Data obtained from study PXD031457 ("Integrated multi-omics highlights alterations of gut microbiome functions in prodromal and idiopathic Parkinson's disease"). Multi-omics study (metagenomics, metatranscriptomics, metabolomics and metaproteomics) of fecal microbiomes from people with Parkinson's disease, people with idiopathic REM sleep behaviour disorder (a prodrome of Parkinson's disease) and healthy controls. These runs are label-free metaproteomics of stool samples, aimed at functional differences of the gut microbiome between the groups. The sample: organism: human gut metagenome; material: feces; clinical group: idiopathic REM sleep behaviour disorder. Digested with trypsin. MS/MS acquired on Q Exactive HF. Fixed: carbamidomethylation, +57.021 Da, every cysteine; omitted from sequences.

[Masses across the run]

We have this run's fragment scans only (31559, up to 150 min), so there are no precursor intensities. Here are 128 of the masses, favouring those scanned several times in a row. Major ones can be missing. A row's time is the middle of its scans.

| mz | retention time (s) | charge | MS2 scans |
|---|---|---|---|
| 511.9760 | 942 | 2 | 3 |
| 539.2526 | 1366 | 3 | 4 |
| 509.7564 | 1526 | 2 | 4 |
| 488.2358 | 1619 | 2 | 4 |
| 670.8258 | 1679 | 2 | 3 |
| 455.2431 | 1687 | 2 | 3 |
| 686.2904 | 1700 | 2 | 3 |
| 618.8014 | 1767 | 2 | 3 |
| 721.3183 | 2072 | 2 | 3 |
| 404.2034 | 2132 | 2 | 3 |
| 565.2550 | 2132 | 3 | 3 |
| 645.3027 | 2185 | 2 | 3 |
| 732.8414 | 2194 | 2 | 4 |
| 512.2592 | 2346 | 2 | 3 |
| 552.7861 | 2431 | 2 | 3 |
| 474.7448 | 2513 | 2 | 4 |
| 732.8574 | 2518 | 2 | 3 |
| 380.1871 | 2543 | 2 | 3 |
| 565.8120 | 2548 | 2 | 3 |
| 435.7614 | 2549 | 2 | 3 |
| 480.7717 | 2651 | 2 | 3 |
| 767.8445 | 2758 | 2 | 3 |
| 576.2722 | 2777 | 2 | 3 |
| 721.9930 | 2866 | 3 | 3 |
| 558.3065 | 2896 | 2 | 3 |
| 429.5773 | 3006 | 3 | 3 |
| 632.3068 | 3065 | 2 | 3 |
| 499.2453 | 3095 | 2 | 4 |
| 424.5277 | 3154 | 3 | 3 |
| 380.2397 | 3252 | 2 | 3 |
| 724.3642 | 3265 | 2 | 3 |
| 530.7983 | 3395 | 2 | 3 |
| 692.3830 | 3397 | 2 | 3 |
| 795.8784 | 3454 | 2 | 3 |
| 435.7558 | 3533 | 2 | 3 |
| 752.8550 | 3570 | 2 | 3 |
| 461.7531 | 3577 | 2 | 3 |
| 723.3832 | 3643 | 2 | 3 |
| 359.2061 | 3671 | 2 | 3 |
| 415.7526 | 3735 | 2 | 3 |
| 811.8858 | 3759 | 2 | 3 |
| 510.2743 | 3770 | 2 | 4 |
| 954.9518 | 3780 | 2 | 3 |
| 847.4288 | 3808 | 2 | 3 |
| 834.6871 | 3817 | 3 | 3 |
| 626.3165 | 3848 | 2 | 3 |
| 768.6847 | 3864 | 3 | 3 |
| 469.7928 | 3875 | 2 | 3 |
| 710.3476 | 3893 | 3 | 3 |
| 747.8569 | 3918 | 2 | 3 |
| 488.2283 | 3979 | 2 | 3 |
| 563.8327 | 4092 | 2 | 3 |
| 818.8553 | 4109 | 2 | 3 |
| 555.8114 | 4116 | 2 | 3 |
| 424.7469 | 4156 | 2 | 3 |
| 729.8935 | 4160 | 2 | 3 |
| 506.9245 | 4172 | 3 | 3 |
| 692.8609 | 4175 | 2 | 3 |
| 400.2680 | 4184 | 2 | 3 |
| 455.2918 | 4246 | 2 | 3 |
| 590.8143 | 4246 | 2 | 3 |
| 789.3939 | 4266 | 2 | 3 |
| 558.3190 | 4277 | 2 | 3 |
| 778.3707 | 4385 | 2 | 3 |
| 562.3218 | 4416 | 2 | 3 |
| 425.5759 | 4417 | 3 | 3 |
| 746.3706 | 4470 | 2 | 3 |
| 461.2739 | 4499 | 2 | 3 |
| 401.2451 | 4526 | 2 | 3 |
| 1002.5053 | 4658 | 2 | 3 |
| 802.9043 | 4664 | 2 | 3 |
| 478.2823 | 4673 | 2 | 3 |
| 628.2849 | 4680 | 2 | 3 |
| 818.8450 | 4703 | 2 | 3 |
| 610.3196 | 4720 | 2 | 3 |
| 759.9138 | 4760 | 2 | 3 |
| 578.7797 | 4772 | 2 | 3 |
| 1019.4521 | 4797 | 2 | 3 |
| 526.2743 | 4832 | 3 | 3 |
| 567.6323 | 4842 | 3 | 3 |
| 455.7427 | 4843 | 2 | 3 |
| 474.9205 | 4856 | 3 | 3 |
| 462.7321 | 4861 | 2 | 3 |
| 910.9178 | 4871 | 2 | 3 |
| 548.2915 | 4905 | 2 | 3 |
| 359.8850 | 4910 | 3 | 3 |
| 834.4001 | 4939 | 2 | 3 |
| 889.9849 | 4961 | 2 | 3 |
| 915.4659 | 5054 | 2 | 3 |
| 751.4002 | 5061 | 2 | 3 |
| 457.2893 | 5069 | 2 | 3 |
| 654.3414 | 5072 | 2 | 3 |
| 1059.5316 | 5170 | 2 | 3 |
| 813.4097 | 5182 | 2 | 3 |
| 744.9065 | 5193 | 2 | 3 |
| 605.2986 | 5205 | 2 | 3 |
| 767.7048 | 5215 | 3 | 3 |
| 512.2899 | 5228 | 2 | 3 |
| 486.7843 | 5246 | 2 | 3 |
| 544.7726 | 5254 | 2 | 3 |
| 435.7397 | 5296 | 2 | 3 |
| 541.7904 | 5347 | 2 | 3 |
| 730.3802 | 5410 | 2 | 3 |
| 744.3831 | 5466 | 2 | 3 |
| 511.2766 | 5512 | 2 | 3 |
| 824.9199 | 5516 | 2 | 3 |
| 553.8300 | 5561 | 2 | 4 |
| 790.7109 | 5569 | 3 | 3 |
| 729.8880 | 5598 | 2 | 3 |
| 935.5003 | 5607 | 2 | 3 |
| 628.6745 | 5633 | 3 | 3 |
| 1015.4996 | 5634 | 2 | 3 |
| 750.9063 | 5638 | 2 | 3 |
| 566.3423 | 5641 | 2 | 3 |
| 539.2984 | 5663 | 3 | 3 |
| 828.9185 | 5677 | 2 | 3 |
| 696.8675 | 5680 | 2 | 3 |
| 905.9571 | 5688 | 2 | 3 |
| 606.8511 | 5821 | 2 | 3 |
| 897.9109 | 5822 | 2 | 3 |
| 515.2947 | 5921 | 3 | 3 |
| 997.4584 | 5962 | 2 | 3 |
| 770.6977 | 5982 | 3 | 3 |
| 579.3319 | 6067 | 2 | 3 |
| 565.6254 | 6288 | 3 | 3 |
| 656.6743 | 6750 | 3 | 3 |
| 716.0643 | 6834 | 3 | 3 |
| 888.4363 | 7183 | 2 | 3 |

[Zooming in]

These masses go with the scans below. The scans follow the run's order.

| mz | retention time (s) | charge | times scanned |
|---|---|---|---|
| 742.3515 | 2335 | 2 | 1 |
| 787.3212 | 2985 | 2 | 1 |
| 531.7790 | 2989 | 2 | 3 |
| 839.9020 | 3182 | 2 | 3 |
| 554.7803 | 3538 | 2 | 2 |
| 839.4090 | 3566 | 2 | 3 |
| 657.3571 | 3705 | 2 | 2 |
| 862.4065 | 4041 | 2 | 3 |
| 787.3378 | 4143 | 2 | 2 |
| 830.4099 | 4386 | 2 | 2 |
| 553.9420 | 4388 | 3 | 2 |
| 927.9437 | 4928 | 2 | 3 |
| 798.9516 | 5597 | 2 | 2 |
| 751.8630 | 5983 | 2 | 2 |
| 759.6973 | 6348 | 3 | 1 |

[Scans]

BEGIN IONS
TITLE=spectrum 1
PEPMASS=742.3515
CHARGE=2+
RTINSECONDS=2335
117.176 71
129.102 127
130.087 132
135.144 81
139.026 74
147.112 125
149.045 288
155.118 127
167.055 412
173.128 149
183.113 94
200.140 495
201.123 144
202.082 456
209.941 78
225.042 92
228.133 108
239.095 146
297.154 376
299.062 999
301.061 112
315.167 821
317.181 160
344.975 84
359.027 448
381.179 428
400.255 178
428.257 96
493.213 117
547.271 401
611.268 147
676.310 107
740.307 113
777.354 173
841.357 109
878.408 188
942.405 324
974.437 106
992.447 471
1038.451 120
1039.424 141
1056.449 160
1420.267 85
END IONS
Identified fragments:
* 147.112 = y(1) +K
* 381.179 = y(3) +SM(+15.99)
* 611.268 = y(5) +TE
* 740.307 = y(6) +E
* 841.357 = y(7) +T
* 942.405 = y(8) +T
* 1056.449 = y(9) +N
* 201.123 = b(2) +LS
* 315.167 = b(3) +N
* 129.102 = y(1)-18
* 130.087 = y(1)-17
* 317.181 = y(3)-64
* 547.271 = y(5)-64
* 676.310 = y(6)-64
* 777.354 = y(7)-64
* 878.408 = y(8)-64
* 992.447 = y(9)-64
* 1039.424 = y(9)-17
* 183.113 = b(2)-18
* 297.154 = b(3)-18
* 173.128 = a(2)
Top candidate: LSNLNTTETESM(+15.99)K
Estimated confidence: very high

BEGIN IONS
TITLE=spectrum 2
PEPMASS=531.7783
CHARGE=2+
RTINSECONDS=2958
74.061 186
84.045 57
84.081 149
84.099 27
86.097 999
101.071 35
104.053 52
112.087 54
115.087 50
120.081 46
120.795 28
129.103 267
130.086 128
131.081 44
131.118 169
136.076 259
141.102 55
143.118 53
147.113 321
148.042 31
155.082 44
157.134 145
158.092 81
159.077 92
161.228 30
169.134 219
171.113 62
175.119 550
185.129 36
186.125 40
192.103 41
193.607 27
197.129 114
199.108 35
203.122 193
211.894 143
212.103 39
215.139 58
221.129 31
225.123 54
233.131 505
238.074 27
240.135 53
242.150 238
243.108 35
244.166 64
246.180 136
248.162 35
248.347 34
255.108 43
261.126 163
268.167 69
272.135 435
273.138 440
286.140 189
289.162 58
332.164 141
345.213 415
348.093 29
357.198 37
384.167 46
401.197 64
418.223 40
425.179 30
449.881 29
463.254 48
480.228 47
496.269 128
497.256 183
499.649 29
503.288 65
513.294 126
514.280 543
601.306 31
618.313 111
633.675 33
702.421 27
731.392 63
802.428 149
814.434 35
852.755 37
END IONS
Identified fragments:
* 147.113 = y(1) +K
* 248.162 = y(2) +T
* 345.213 = y(3) +P
* 618.313 = y(6) +DGT
* 731.392 = y(7) +L
* 802.428 = y(8) +A
* 261.126 = b(2) +M(+15.99)L
* 332.164 = b(3) +A
* 129.103 = y(1)-18
* 130.086 = y(1)-17
* 357.198 = y(7)-18^2
* 197.129 = b(2)-64
* 268.167 = b(3)-64
* 233.131 = a(2)
* 286.140 = int LDG
* 74.061 = immonium T
* 84.081 = immonium K-17
* 86.097 = immonium L/I
* 104.053 = immonium M
Top candidate: M(+15.99)LALDGTPTK
Estimated confidence: very high

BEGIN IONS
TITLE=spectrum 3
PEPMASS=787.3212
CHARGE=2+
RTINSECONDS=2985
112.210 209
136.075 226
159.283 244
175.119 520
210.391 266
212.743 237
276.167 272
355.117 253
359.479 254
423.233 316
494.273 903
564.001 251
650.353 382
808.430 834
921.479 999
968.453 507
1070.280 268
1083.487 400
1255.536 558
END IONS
Identified fragments:
* 175.119 = y(1) +R
* 276.167 = y(2) +T
* 423.233 = y(3) +F
* 494.273 = y(4) +A
* 650.353 = y(6) +GV
* 808.430 = y(8) +GT
* 968.453 = y(9) +C
* 1083.487 = y(10) +D
* 1255.536 = y(12) +GD
Top candidate: GNM(+15.99)GDDCGTGVAFTR
Estimated confidence: very high

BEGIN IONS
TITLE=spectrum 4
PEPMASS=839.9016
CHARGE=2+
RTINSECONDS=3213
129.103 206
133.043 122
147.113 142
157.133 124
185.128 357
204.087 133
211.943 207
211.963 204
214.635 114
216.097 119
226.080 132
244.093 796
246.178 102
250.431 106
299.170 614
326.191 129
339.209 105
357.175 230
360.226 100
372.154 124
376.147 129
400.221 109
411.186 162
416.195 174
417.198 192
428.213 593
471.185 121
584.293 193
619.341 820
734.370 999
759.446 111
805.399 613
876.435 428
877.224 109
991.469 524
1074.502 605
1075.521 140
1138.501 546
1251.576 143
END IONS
Identified fragments:
* 147.113 = y(1) +K
* 246.178 = y(2) +V
* 619.341 = y(7)
* 734.370 = y(8) +N(+0.98)
* 805.399 = y(9) +A
* 876.435 = y(10) +A
* 991.469 = y(11) +D
* 1138.501 = y(12) +M(+15.99)
* 1251.576 = y(13) +I
* 185.128 = b(2) +LA
* 299.170 = b(3) +N
* 428.213 = b(4) +E
* 129.103 = y(1)-18
* 1074.502 = y(12)-64
* 411.186 = b(4)-17
* 157.133 = a(2)
* 400.221 = a(4)
* 216.097 = int GTG
* 226.080 = int NE-18
* 244.093 = int NE
* 357.175 = int NEI
Top candidate: LANEIM(+15.99)DAAN(+0.98)GTGSAVK
Estimated confidence: very high

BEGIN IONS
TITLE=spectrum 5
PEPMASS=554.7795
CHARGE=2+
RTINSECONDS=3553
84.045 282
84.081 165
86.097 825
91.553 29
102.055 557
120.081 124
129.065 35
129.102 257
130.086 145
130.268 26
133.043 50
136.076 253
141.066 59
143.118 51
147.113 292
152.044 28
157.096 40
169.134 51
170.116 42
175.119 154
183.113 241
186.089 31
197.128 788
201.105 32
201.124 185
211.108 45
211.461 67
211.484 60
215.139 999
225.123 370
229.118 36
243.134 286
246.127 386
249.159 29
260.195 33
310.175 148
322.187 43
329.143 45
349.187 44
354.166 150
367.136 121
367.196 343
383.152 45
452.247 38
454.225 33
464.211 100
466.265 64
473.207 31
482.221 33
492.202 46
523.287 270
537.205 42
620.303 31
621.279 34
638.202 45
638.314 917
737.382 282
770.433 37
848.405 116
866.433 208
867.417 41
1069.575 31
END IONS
Identified fragments:
* 147.113 = y(1) +K
* 310.175 = y(2) +Y
* 367.196 = y(3) +G
* 466.265 = y(4) +V
* 523.287 = y(5) +G
* 638.314 = y(6) +N(+0.98)
* 737.382 = y(7) +V
* 243.134 = b(2) +EL
* 129.102 = y(1)-18
* 130.086 = y(1)-17
* 349.187 = y(3)-18
* 225.123 = b(2)-18
* 354.166 = b(3)-18
* 102.055 = a(1)
* 215.139 = a(2)
* 157.096 = int GV
* 201.124 = int EV-28
* 211.108 = int EV-18
* 229.118 = int EV
* 329.143 = int N(+0.98)GVG
* 84.045 = immonium E-18
* 84.081 = immonium K-17
* 86.097 = immonium L/I
* 136.076 = immonium Y
Top candidate: ELEVN(+0.98)GVGYK
Estimated confidence: very high

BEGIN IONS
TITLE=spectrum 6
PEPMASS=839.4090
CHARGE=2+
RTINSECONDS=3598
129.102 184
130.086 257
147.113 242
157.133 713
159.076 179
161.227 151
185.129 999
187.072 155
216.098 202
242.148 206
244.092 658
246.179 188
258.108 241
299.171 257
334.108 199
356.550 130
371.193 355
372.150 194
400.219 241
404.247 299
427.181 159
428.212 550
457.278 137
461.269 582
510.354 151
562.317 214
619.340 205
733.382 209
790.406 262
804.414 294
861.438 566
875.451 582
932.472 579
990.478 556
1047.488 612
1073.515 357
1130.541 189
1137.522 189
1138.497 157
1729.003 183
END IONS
Compared with scan 4, the neutral mass is about 0.99 Da lighter. Shared peaks include that scan's b(2), b(3), b(4), y(1), y(2) and y(7). Moved by the same mass: that scan's y(8) to 733.382, y(9) to 804.414, y(10) to 875.451, y(11) to 990.478, y(12) to 1137.522.
Identified fragments:
* 147.113 = y(1) +K
* 246.179 = y(2) +V
* 404.247 = y(4) +SA
* 461.269 = y(5) +G
* 562.317 = y(6) +T
* 619.340 = y(7) +G
* 733.382 = y(8) +N
* 804.414 = y(9) +A
* 875.451 = y(10) +A
* 990.478 = y(11) +D
* 1137.522 = y(12) +M(+15.99)
* 185.129 = b(2) +LA
* 299.171 = b(3) +N
* 428.212 = b(4) +E
* 129.102 = y(1)-18
* 130.086 = y(1)-17
* 1073.515 = y(12)-64
* 157.133 = a(2)
* 400.219 = a(4)
* 159.076 = int GT
* 187.072 = int DA
* 216.098 = int GTG
* 244.092 = int NE
* 258.108 = int DAA
* 372.150 = int DAAN
Top candidate: LANEIM(+15.99)DAANGTGSAVK
Estimated confidence: very high

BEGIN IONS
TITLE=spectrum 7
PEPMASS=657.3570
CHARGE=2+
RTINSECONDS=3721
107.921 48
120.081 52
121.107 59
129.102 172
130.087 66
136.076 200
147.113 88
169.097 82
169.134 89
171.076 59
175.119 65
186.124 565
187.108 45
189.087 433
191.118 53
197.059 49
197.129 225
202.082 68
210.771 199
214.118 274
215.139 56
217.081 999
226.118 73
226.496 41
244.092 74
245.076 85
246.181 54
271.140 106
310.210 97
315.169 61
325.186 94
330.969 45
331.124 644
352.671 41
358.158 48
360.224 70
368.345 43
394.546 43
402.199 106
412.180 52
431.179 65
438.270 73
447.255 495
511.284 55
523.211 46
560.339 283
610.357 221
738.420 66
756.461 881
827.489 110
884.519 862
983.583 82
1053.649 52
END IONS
Identified fragments:
* 147.113 = y(1) +K
* 246.181 = y(2) +V
* 360.224 = y(3) +N
* 447.255 = y(4) +S
* 560.339 = y(5) +I
* 756.461 = y(7) +PV
* 827.489 = y(8) +A
* 884.519 = y(9) +G
* 983.583 = y(10) +V
* 217.081 = b(2) +SE
* 331.124 = b(3) +N
* 129.102 = y(1)-18
* 130.087 = y(1)-17
* 412.180 = b(4)-18
* 189.087 = a(2)
* 169.097 = int AP
* 169.134 = int PV-28
* 186.124 = int NV-28
* 197.129 = int PV
* 202.082 = int SN
* 214.118 = int NV
* 226.118 = int GAP
* 244.092 = int EN
* 271.140 = int NVG
* 310.210 = int PVI
* 325.186 = int VGAP
* 511.284 = int PVISN
* 610.357 = int PVISNV
Top candidate: SENVGAPVISNVK
Estimated confidence: very high

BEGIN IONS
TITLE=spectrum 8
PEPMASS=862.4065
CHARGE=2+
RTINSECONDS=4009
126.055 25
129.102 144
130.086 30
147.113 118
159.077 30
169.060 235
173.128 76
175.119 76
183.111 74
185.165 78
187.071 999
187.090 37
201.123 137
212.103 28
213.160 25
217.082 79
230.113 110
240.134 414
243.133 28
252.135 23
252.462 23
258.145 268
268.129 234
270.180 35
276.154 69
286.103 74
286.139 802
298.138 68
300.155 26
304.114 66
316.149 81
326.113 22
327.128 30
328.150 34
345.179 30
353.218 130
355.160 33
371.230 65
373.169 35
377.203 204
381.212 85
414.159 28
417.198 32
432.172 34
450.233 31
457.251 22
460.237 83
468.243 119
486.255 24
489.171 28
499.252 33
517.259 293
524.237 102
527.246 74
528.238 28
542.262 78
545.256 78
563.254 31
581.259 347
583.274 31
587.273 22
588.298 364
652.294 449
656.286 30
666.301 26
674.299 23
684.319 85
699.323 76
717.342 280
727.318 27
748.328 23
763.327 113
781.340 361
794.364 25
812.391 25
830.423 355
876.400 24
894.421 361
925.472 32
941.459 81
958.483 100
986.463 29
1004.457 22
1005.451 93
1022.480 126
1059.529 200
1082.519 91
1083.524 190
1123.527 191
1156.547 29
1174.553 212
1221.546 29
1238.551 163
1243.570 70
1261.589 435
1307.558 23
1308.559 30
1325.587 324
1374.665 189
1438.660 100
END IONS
Identified fragments:
* 147.113 = y(1) +K
* 276.154 = y(2) +E
* 377.203 = y(3) +T
* 524.237 = y(4) +M(+15.99)
* 581.259 = y(5) +G
* 652.294 = y(6) +A
* 781.340 = y(7) +E
* 894.421 = y(8) +L
* 1022.480 = y(9) +Q
* 1123.527 = y(10) +T
* 1238.551 = y(11) +D
* 1325.587 = y(12) +S
* 1438.660 = y(13) +L
* 187.071 = b(2) +EG
* 286.139 = b(3) +V
* 486.255 = b(5) +LS
* 129.102 = y(1)-18
* 130.086 = y(1)-17
* 460.237 = y(4)-64
* 517.259 = y(5)-64
* 563.254 = y(5)-18
* 588.298 = y(6)-64
* 717.342 = y(7)-64
* 763.327 = y(7)-18
* 830.423 = y(8)-64
* 958.483 = y(9)-64
* 1005.451 = y(9)-17
* 1059.529 = y(10)-64
* 1174.553 = y(11)-64
* 1261.589 = y(12)-64
* 1308.559 = y(12)-17
* 1374.665 = y(13)-64
* 169.060 = b(2)-18
* 268.129 = b(3)-18
* 381.212 = b(4)-18
* 468.243 = b(5)-18
* 583.274 = b(6)-18
* 684.319 = b(7)-18
* 159.077 = a(2)
* 258.145 = a(3)
* 173.128 = int LS-28
* 183.111 = int LS-18
* 185.165 = int VL-28
* 201.123 = int LS
* 212.103 = int TQ-18
* 213.160 = int VL
* 217.082 = int DT
* 230.113 = int TQ
* 243.133 = int LE
* 270.180 = int GVL
* 286.103 = int SDT-18
* 298.138 = int LSD-18
* 304.114 = int SDT
* 316.149 = int LSD
* 417.198 = int LSDT
* 432.172 = int SDTQ
Top candidate: EGVLSDTQLEAGM(+15.99)TEK
Estimated confidence: very high

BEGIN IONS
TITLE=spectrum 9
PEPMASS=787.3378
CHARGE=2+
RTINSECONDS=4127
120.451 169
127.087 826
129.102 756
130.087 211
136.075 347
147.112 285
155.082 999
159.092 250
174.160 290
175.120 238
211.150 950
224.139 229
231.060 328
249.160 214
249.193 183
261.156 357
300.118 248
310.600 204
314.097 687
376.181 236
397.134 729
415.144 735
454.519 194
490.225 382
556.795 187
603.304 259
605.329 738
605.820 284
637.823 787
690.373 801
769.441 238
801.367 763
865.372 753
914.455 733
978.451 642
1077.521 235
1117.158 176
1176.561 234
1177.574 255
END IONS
Identified fragments:
* 147.112 = y(1) +K
* 261.156 = y(3) +GG
* 376.181 = y(4) +D
* 490.225 = y(5) +N
* 603.304 = y(6) +L
* 865.372 = y(8) +DM(+15.99)
* 978.451 = y(9) +I
* 231.060 = b(2) +DD
* 129.102 = y(1)-18
* 130.087 = y(1)-17
* 801.367 = y(8)-64
* 914.455 = y(9)-64
* 1077.521 = y(10)-64
* 314.097 = b(3)-18
* 415.144 = b(4)-18
* 136.075 = immonium Y
Top candidate: DDTTYIDM(+15.99)LNDGGK
Estimated confidence: very high

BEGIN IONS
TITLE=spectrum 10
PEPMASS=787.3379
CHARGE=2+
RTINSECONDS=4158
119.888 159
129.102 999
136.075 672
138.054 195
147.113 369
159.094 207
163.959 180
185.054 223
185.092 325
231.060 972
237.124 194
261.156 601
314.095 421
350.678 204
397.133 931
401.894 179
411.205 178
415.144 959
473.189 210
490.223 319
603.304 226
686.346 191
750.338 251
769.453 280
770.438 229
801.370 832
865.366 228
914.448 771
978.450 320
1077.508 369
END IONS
Same precursor as scan 9. Shared peaks include that scan's b(2), y(1), y(3), y(5), y(6), y(8) and y(9).
Identified fragments:
* 147.113 = y(1) +K
* 261.156 = y(3) +GG
* 490.223 = y(5) +ND
* 603.304 = y(6) +L
* 750.338 = y(7) +M(+15.99)
* 865.366 = y(8) +D
* 978.450 = y(9) +I
* 231.060 = b(2) +DD
* 129.102 = y(1)-18
* 473.189 = y(5)-17
* 686.346 = y(7)-64
* 801.370 = y(8)-64
* 914.448 = y(9)-64
* 1077.508 = y(10)-64
* 314.095 = b(3)-18
* 415.144 = b(4)-18
* 136.075 = immonium Y
Top candidate: DDTTYIDM(+15.99)LNDGGK
Estimated confidence: very high

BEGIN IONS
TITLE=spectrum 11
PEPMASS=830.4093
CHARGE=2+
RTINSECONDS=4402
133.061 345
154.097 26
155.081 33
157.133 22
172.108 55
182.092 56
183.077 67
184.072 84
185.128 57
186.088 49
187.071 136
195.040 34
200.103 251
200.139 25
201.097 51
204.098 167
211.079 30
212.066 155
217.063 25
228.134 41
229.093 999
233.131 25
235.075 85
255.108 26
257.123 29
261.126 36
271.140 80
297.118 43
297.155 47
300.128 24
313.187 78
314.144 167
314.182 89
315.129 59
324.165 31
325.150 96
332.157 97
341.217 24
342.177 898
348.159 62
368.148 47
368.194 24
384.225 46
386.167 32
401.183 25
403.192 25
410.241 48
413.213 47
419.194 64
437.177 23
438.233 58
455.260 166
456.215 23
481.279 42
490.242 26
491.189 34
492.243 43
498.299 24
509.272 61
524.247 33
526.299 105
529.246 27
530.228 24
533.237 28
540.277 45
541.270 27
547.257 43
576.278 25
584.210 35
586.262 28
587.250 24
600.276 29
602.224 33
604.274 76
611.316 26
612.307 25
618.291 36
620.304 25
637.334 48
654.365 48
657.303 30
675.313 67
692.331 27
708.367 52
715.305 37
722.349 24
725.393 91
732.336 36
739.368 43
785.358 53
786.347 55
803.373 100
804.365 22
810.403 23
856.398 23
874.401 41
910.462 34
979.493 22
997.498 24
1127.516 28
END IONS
Identified fragments:
* 133.061 = y(1) +N
* 204.098 = y(2) +A
* 332.157 = y(3) +Q
* 403.192 = y(4) +A
* 229.093 = b(2) +NN
* 342.177 = b(3) +I
* 455.260 = b(4) +L
* 526.299 = b(5) +A
* 654.365 = b(6) +Q
* 725.393 = b(7) +A
* 910.462 = b(9) +GQ
* 997.498 = b(10) +S
* 186.088 = y(2)-18
* 187.071 = y(2)-17
* 314.144 = y(3)-18
* 315.129 = y(3)-17
* 386.167 = y(4)-17
* 732.336 = y(7)-18
* 211.079 = b(2)-18
* 212.066 = b(2)-17
* 324.165 = b(3)-18
* 325.150 = b(3)-17
* 438.233 = b(4)-17
* 509.272 = b(5)-17
* 637.334 = b(6)-17
* 708.367 = b(7)-17
* 979.493 = b(10)-18
* 1127.516 = b(11)-17
* 201.097 = a(2)
* 314.182 = a(3)
* 498.299 = a(5)
* 157.133 = int LA-28
* 172.108 = int AQ-28
* 185.128 = int LA
* 200.103 = int AQ
* 200.139 = int NI-28
* 217.063 = int SM(+15.99)-18
* 228.134 = int NI
* 233.131 = int M(+15.99)L-28
* 235.075 = int SM(+15.99)
* 257.123 = int QAG
* 261.126 = int M(+15.99)L
* 271.140 = int AQA
* 313.187 = int LAQ
* 341.217 = int NIL
* 348.159 = int SM(+15.99)L
* 384.225 = int LAQA
* 419.194 = int SM(+15.99)LA
Top candidate: NNILAQAGQSM(+15.99)LAQAN
Estimated confidence: very high

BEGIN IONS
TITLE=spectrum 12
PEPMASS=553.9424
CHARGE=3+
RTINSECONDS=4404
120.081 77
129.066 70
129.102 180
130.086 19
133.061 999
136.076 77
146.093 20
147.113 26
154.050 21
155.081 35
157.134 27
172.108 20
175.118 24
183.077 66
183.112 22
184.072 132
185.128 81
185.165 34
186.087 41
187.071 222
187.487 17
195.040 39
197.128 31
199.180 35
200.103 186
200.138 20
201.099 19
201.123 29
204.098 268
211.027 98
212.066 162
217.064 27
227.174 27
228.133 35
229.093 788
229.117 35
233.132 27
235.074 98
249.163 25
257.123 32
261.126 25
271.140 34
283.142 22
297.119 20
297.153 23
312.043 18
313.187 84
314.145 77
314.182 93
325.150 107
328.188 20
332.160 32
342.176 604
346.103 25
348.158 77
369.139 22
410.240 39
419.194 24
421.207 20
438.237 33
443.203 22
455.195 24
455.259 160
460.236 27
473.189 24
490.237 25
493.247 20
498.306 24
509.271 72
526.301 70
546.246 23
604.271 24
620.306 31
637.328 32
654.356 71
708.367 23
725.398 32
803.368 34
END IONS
Same neutral mass as scan 11, in a different charge state and at about the same time. The peaks in common include that scan's b(3), b(4), b(5), b(6), b(7), y(1), y(2) and y(3).
Identified fragments:
* 133.061 = y(1) +N
* 204.098 = y(2) +A
* 332.160 = y(3) +Q
* 229.093 = b(2) +NN
* 342.176 = b(3) +I
* 455.259 = b(4) +L
* 526.301 = b(5) +A
* 654.356 = b(6) +Q
* 725.398 = b(7) +A
* 186.087 = y(2)-18
* 187.071 = y(2)-17
* 314.145 = y(3)-18
* 212.066 = b(2)-17
* 325.150 = b(3)-17
* 438.237 = b(4)-17
* 509.271 = b(5)-17
* 637.328 = b(6)-17
* 708.367 = b(7)-17
* 201.099 = a(2)
* 314.182 = a(3)
* 498.306 = a(5)
* 129.066 = int AG
* 157.134 = int LA-28
* 172.108 = int AQ-28
* 185.128 = int LA
* 199.180 = int IL-28
* 200.103 = int AQ
* 200.138 = int NI-28
* 217.064 = int SM(+15.99)-18
* 227.174 = int IL
* 228.133 = int NI
* 233.132 = int M(+15.99)L-28
* 235.074 = int SM(+15.99)
* 257.123 = int QAG
* 261.126 = int M(+15.99)L
* 271.140 = int AQA
* 313.187 = int LAQ
* 348.158 = int SM(+15.99)L
* 419.194 = int SM(+15.99)LA
Top candidate: NNILAQAGQSM(+15.99)LAQAN
Estimated confidence: very high

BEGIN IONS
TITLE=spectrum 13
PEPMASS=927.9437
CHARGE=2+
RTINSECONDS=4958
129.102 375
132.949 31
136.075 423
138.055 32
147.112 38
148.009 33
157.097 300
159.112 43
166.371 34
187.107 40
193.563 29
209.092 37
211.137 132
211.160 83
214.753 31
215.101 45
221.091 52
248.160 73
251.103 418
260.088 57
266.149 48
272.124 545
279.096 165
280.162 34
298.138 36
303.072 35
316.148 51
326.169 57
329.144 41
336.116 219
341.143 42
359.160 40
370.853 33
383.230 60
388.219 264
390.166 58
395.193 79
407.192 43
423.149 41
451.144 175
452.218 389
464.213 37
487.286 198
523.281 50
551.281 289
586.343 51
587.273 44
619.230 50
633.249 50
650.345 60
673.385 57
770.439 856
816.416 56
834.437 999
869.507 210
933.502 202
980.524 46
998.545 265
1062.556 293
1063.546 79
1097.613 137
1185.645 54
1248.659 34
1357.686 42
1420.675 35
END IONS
Identified fragments:
* 147.112 = y(1) +K
* 248.160 = y(2) +T
* 395.193 = y(3) +M(+15.99)
* 452.218 = y(4) +G
* 551.281 = y(5) +V
* 650.345 = y(6) +V
* 834.437 = y(8) +PS
* 933.502 = y(9) +V
* 1062.556 = y(10) +E
* 1248.659 = y(12) +SV
* 1420.675 = y(14) +GD
* 157.097 = b(2) +GV
* 272.124 = b(3) +D
* 388.219 = y(4)-64
* 487.286 = y(5)-64
* 673.385 = y(7)-64
* 770.439 = y(8)-64
* 816.416 = y(8)-18
* 869.507 = y(9)-64
* 998.545 = y(10)-64
* 1097.613 = y(11)-64
* 129.102 = a(2)
* 159.112 = int SV-28
* 187.107 = int SV
* 215.101 = int VD
* 221.091 = int YG
* 251.103 = int DY-28
* 260.088 = int GDS
* 279.096 = int DY
* 298.138 = int SVE-18
* 316.148 = int SVE
* 326.169 = int EVP
* 336.116 = int DYG
* 383.230 = int VPSV
* 423.149 = int YGDS
* 451.144 = int DYGD
* 136.075 = immonium Y
Top candidate: GVDYGDSVEVPSVVGM(+15.99)TK
Estimated confidence: very high

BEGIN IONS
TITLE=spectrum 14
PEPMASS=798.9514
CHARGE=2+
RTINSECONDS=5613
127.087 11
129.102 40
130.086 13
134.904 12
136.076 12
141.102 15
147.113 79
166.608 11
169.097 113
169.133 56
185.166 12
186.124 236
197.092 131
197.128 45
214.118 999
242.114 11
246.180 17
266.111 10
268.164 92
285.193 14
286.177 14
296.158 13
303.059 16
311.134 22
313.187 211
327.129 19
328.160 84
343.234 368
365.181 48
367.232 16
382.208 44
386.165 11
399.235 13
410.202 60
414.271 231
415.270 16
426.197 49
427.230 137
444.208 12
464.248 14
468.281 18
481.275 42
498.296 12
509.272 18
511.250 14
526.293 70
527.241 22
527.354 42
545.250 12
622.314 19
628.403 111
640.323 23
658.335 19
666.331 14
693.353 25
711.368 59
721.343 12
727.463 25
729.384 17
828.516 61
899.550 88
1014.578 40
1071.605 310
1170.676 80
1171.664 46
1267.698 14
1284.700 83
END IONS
Identified fragments:
* 147.113 = y(1) +K
* 246.180 = y(2) +V
* 343.234 = y(3) +P
* 414.271 = y(4) +A
* 527.354 = y(5) +L
* 628.403 = y(6) +T
* 727.463 = y(7) +V
* 828.516 = y(8) +T
* 899.550 = y(9) +A
* 1014.578 = y(10) +D
* 1071.605 = y(11) +G
* 1170.676 = y(12) +V
* 1284.700 = y(13) +N
* 214.118 = b(2) +VN
* 313.187 = b(3) +V
* 427.230 = b(4) +N
* 526.293 = b(5) +V
* 129.102 = y(1)-18
* 130.086 = y(1)-17
* 1267.698 = y(13)-17
* 197.092 = b(2)-17
* 296.158 = b(3)-17
* 410.202 = b(4)-17
* 509.272 = b(5)-17
* 186.124 = a(2)
* 285.193 = a(3)
* 399.235 = a(4)
* 141.102 = int AP-28
* 169.097 = int AP
* 169.133 = int PV-28
* 197.128 = int PV
* 268.164 = int APV
* 286.177 = int TLA
* 328.160 = int NVN
* 386.165 = int NVGD
Top candidate: VNVNVGDATVTLAPVK
Estimated confidence: very high

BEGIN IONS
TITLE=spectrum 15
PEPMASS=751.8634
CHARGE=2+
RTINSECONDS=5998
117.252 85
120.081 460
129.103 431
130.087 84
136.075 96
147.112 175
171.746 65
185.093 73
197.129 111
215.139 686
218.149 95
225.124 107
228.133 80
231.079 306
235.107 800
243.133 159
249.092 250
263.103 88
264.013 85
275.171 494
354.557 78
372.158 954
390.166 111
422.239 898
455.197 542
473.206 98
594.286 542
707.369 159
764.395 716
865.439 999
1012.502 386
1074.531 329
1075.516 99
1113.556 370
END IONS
Identified fragments:
* 147.112 = y(1) +K
* 218.149 = y(2) +A
* 275.171 = y(3) +G
* 422.239 = y(4) +F
* 594.286 = y(6) +GD
* 707.369 = y(7) +L
* 764.395 = y(8) +G
* 865.439 = y(9) +T
* 1012.502 = y(10) +F
* 1113.556 = y(11) +T
* 243.133 = b(2) +EI
* 390.166 = b(3) +M(+15.99)
* 129.103 = y(1)-18
* 130.087 = y(1)-17
* 225.124 = b(2)-18
* 372.158 = b(3)-18
* 473.206 = b(4)-18
* 215.139 = a(2)
* 228.133 = int GLG
* 235.107 = int DF-28
* 263.103 = int DF
* 120.081 = immonium F
Top candidate: EIM(+15.99)TFTGLGDFGAK
Estimated confidence: very high

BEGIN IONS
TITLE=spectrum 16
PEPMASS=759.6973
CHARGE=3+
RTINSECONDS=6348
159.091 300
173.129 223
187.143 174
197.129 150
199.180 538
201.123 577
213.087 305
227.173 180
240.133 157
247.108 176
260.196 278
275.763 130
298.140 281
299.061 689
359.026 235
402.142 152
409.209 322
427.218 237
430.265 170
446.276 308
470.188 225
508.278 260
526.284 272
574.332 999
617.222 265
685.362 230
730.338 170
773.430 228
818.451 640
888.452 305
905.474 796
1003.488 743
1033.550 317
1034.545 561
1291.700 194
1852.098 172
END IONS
Identified fragments:
* 260.196 = y(2) +LK
* 446.276 = y(3) +W
* 574.332 = y(5) +GA
* 773.430 = y(7) +AQ
* 888.452 = y(8) +D
* 1003.488 = y(9) +D
* 685.362 = y(6)-17
* 213.087 = b(2)-18
* 427.218 = b(4)-18
* 526.284 = b(5)-18
* 730.338 = b(7)-18
* 298.140 = int PAE
* 159.091 = immonium W
Top candidate: ETITVM(+15.99)GPAEDLDDAQGAWLK via the M+1 peak
Estimated confidence: moderate
Alternative assignments: ETITVMGPSEDLDDAQGAWLK via the M+1 peak (very low); ETITVMGP(+15.99)AEDLDDAQGAWLK via the M+1 peak (very low)

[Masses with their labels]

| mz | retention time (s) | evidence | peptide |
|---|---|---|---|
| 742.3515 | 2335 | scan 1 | LSNLNTTETESM(+15.99)K |
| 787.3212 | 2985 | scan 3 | GNM(+15.99)GDDCGTGVAFTR |
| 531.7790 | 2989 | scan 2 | M(+15.99)LALDGTPTK |
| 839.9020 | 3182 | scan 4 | LANEIM(+15.99)DAAN(+0.98)GTGSAVK |
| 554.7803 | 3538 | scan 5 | ELEVN(+0.98)GVGYK |
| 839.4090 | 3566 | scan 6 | LANEIM(+15.99)DAANGTGSAVK |
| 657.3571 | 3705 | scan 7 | SENVGAPVISNVK |
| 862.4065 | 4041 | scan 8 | EGVLSDTQLEAGM(+15.99)TEK |
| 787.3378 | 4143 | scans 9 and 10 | DDTTYIDM(+15.99)LNDGGK |
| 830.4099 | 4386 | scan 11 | NNILAQAGQSM(+15.99)LAQAN |
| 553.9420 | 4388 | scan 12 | NNILAQAGQSM(+15.99)LAQAN |
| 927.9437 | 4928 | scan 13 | GVDYGDSVEVPSVVGM(+15.99)TK |
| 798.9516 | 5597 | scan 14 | VNVNVGDATVTLAPVK |
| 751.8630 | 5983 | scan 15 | EIM(+15.99)TFTGLGDFGAK |
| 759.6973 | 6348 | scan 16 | ETITVM(+15.99)GPAEDLDDAQGAWLK via the M+1 peak (uncertain) |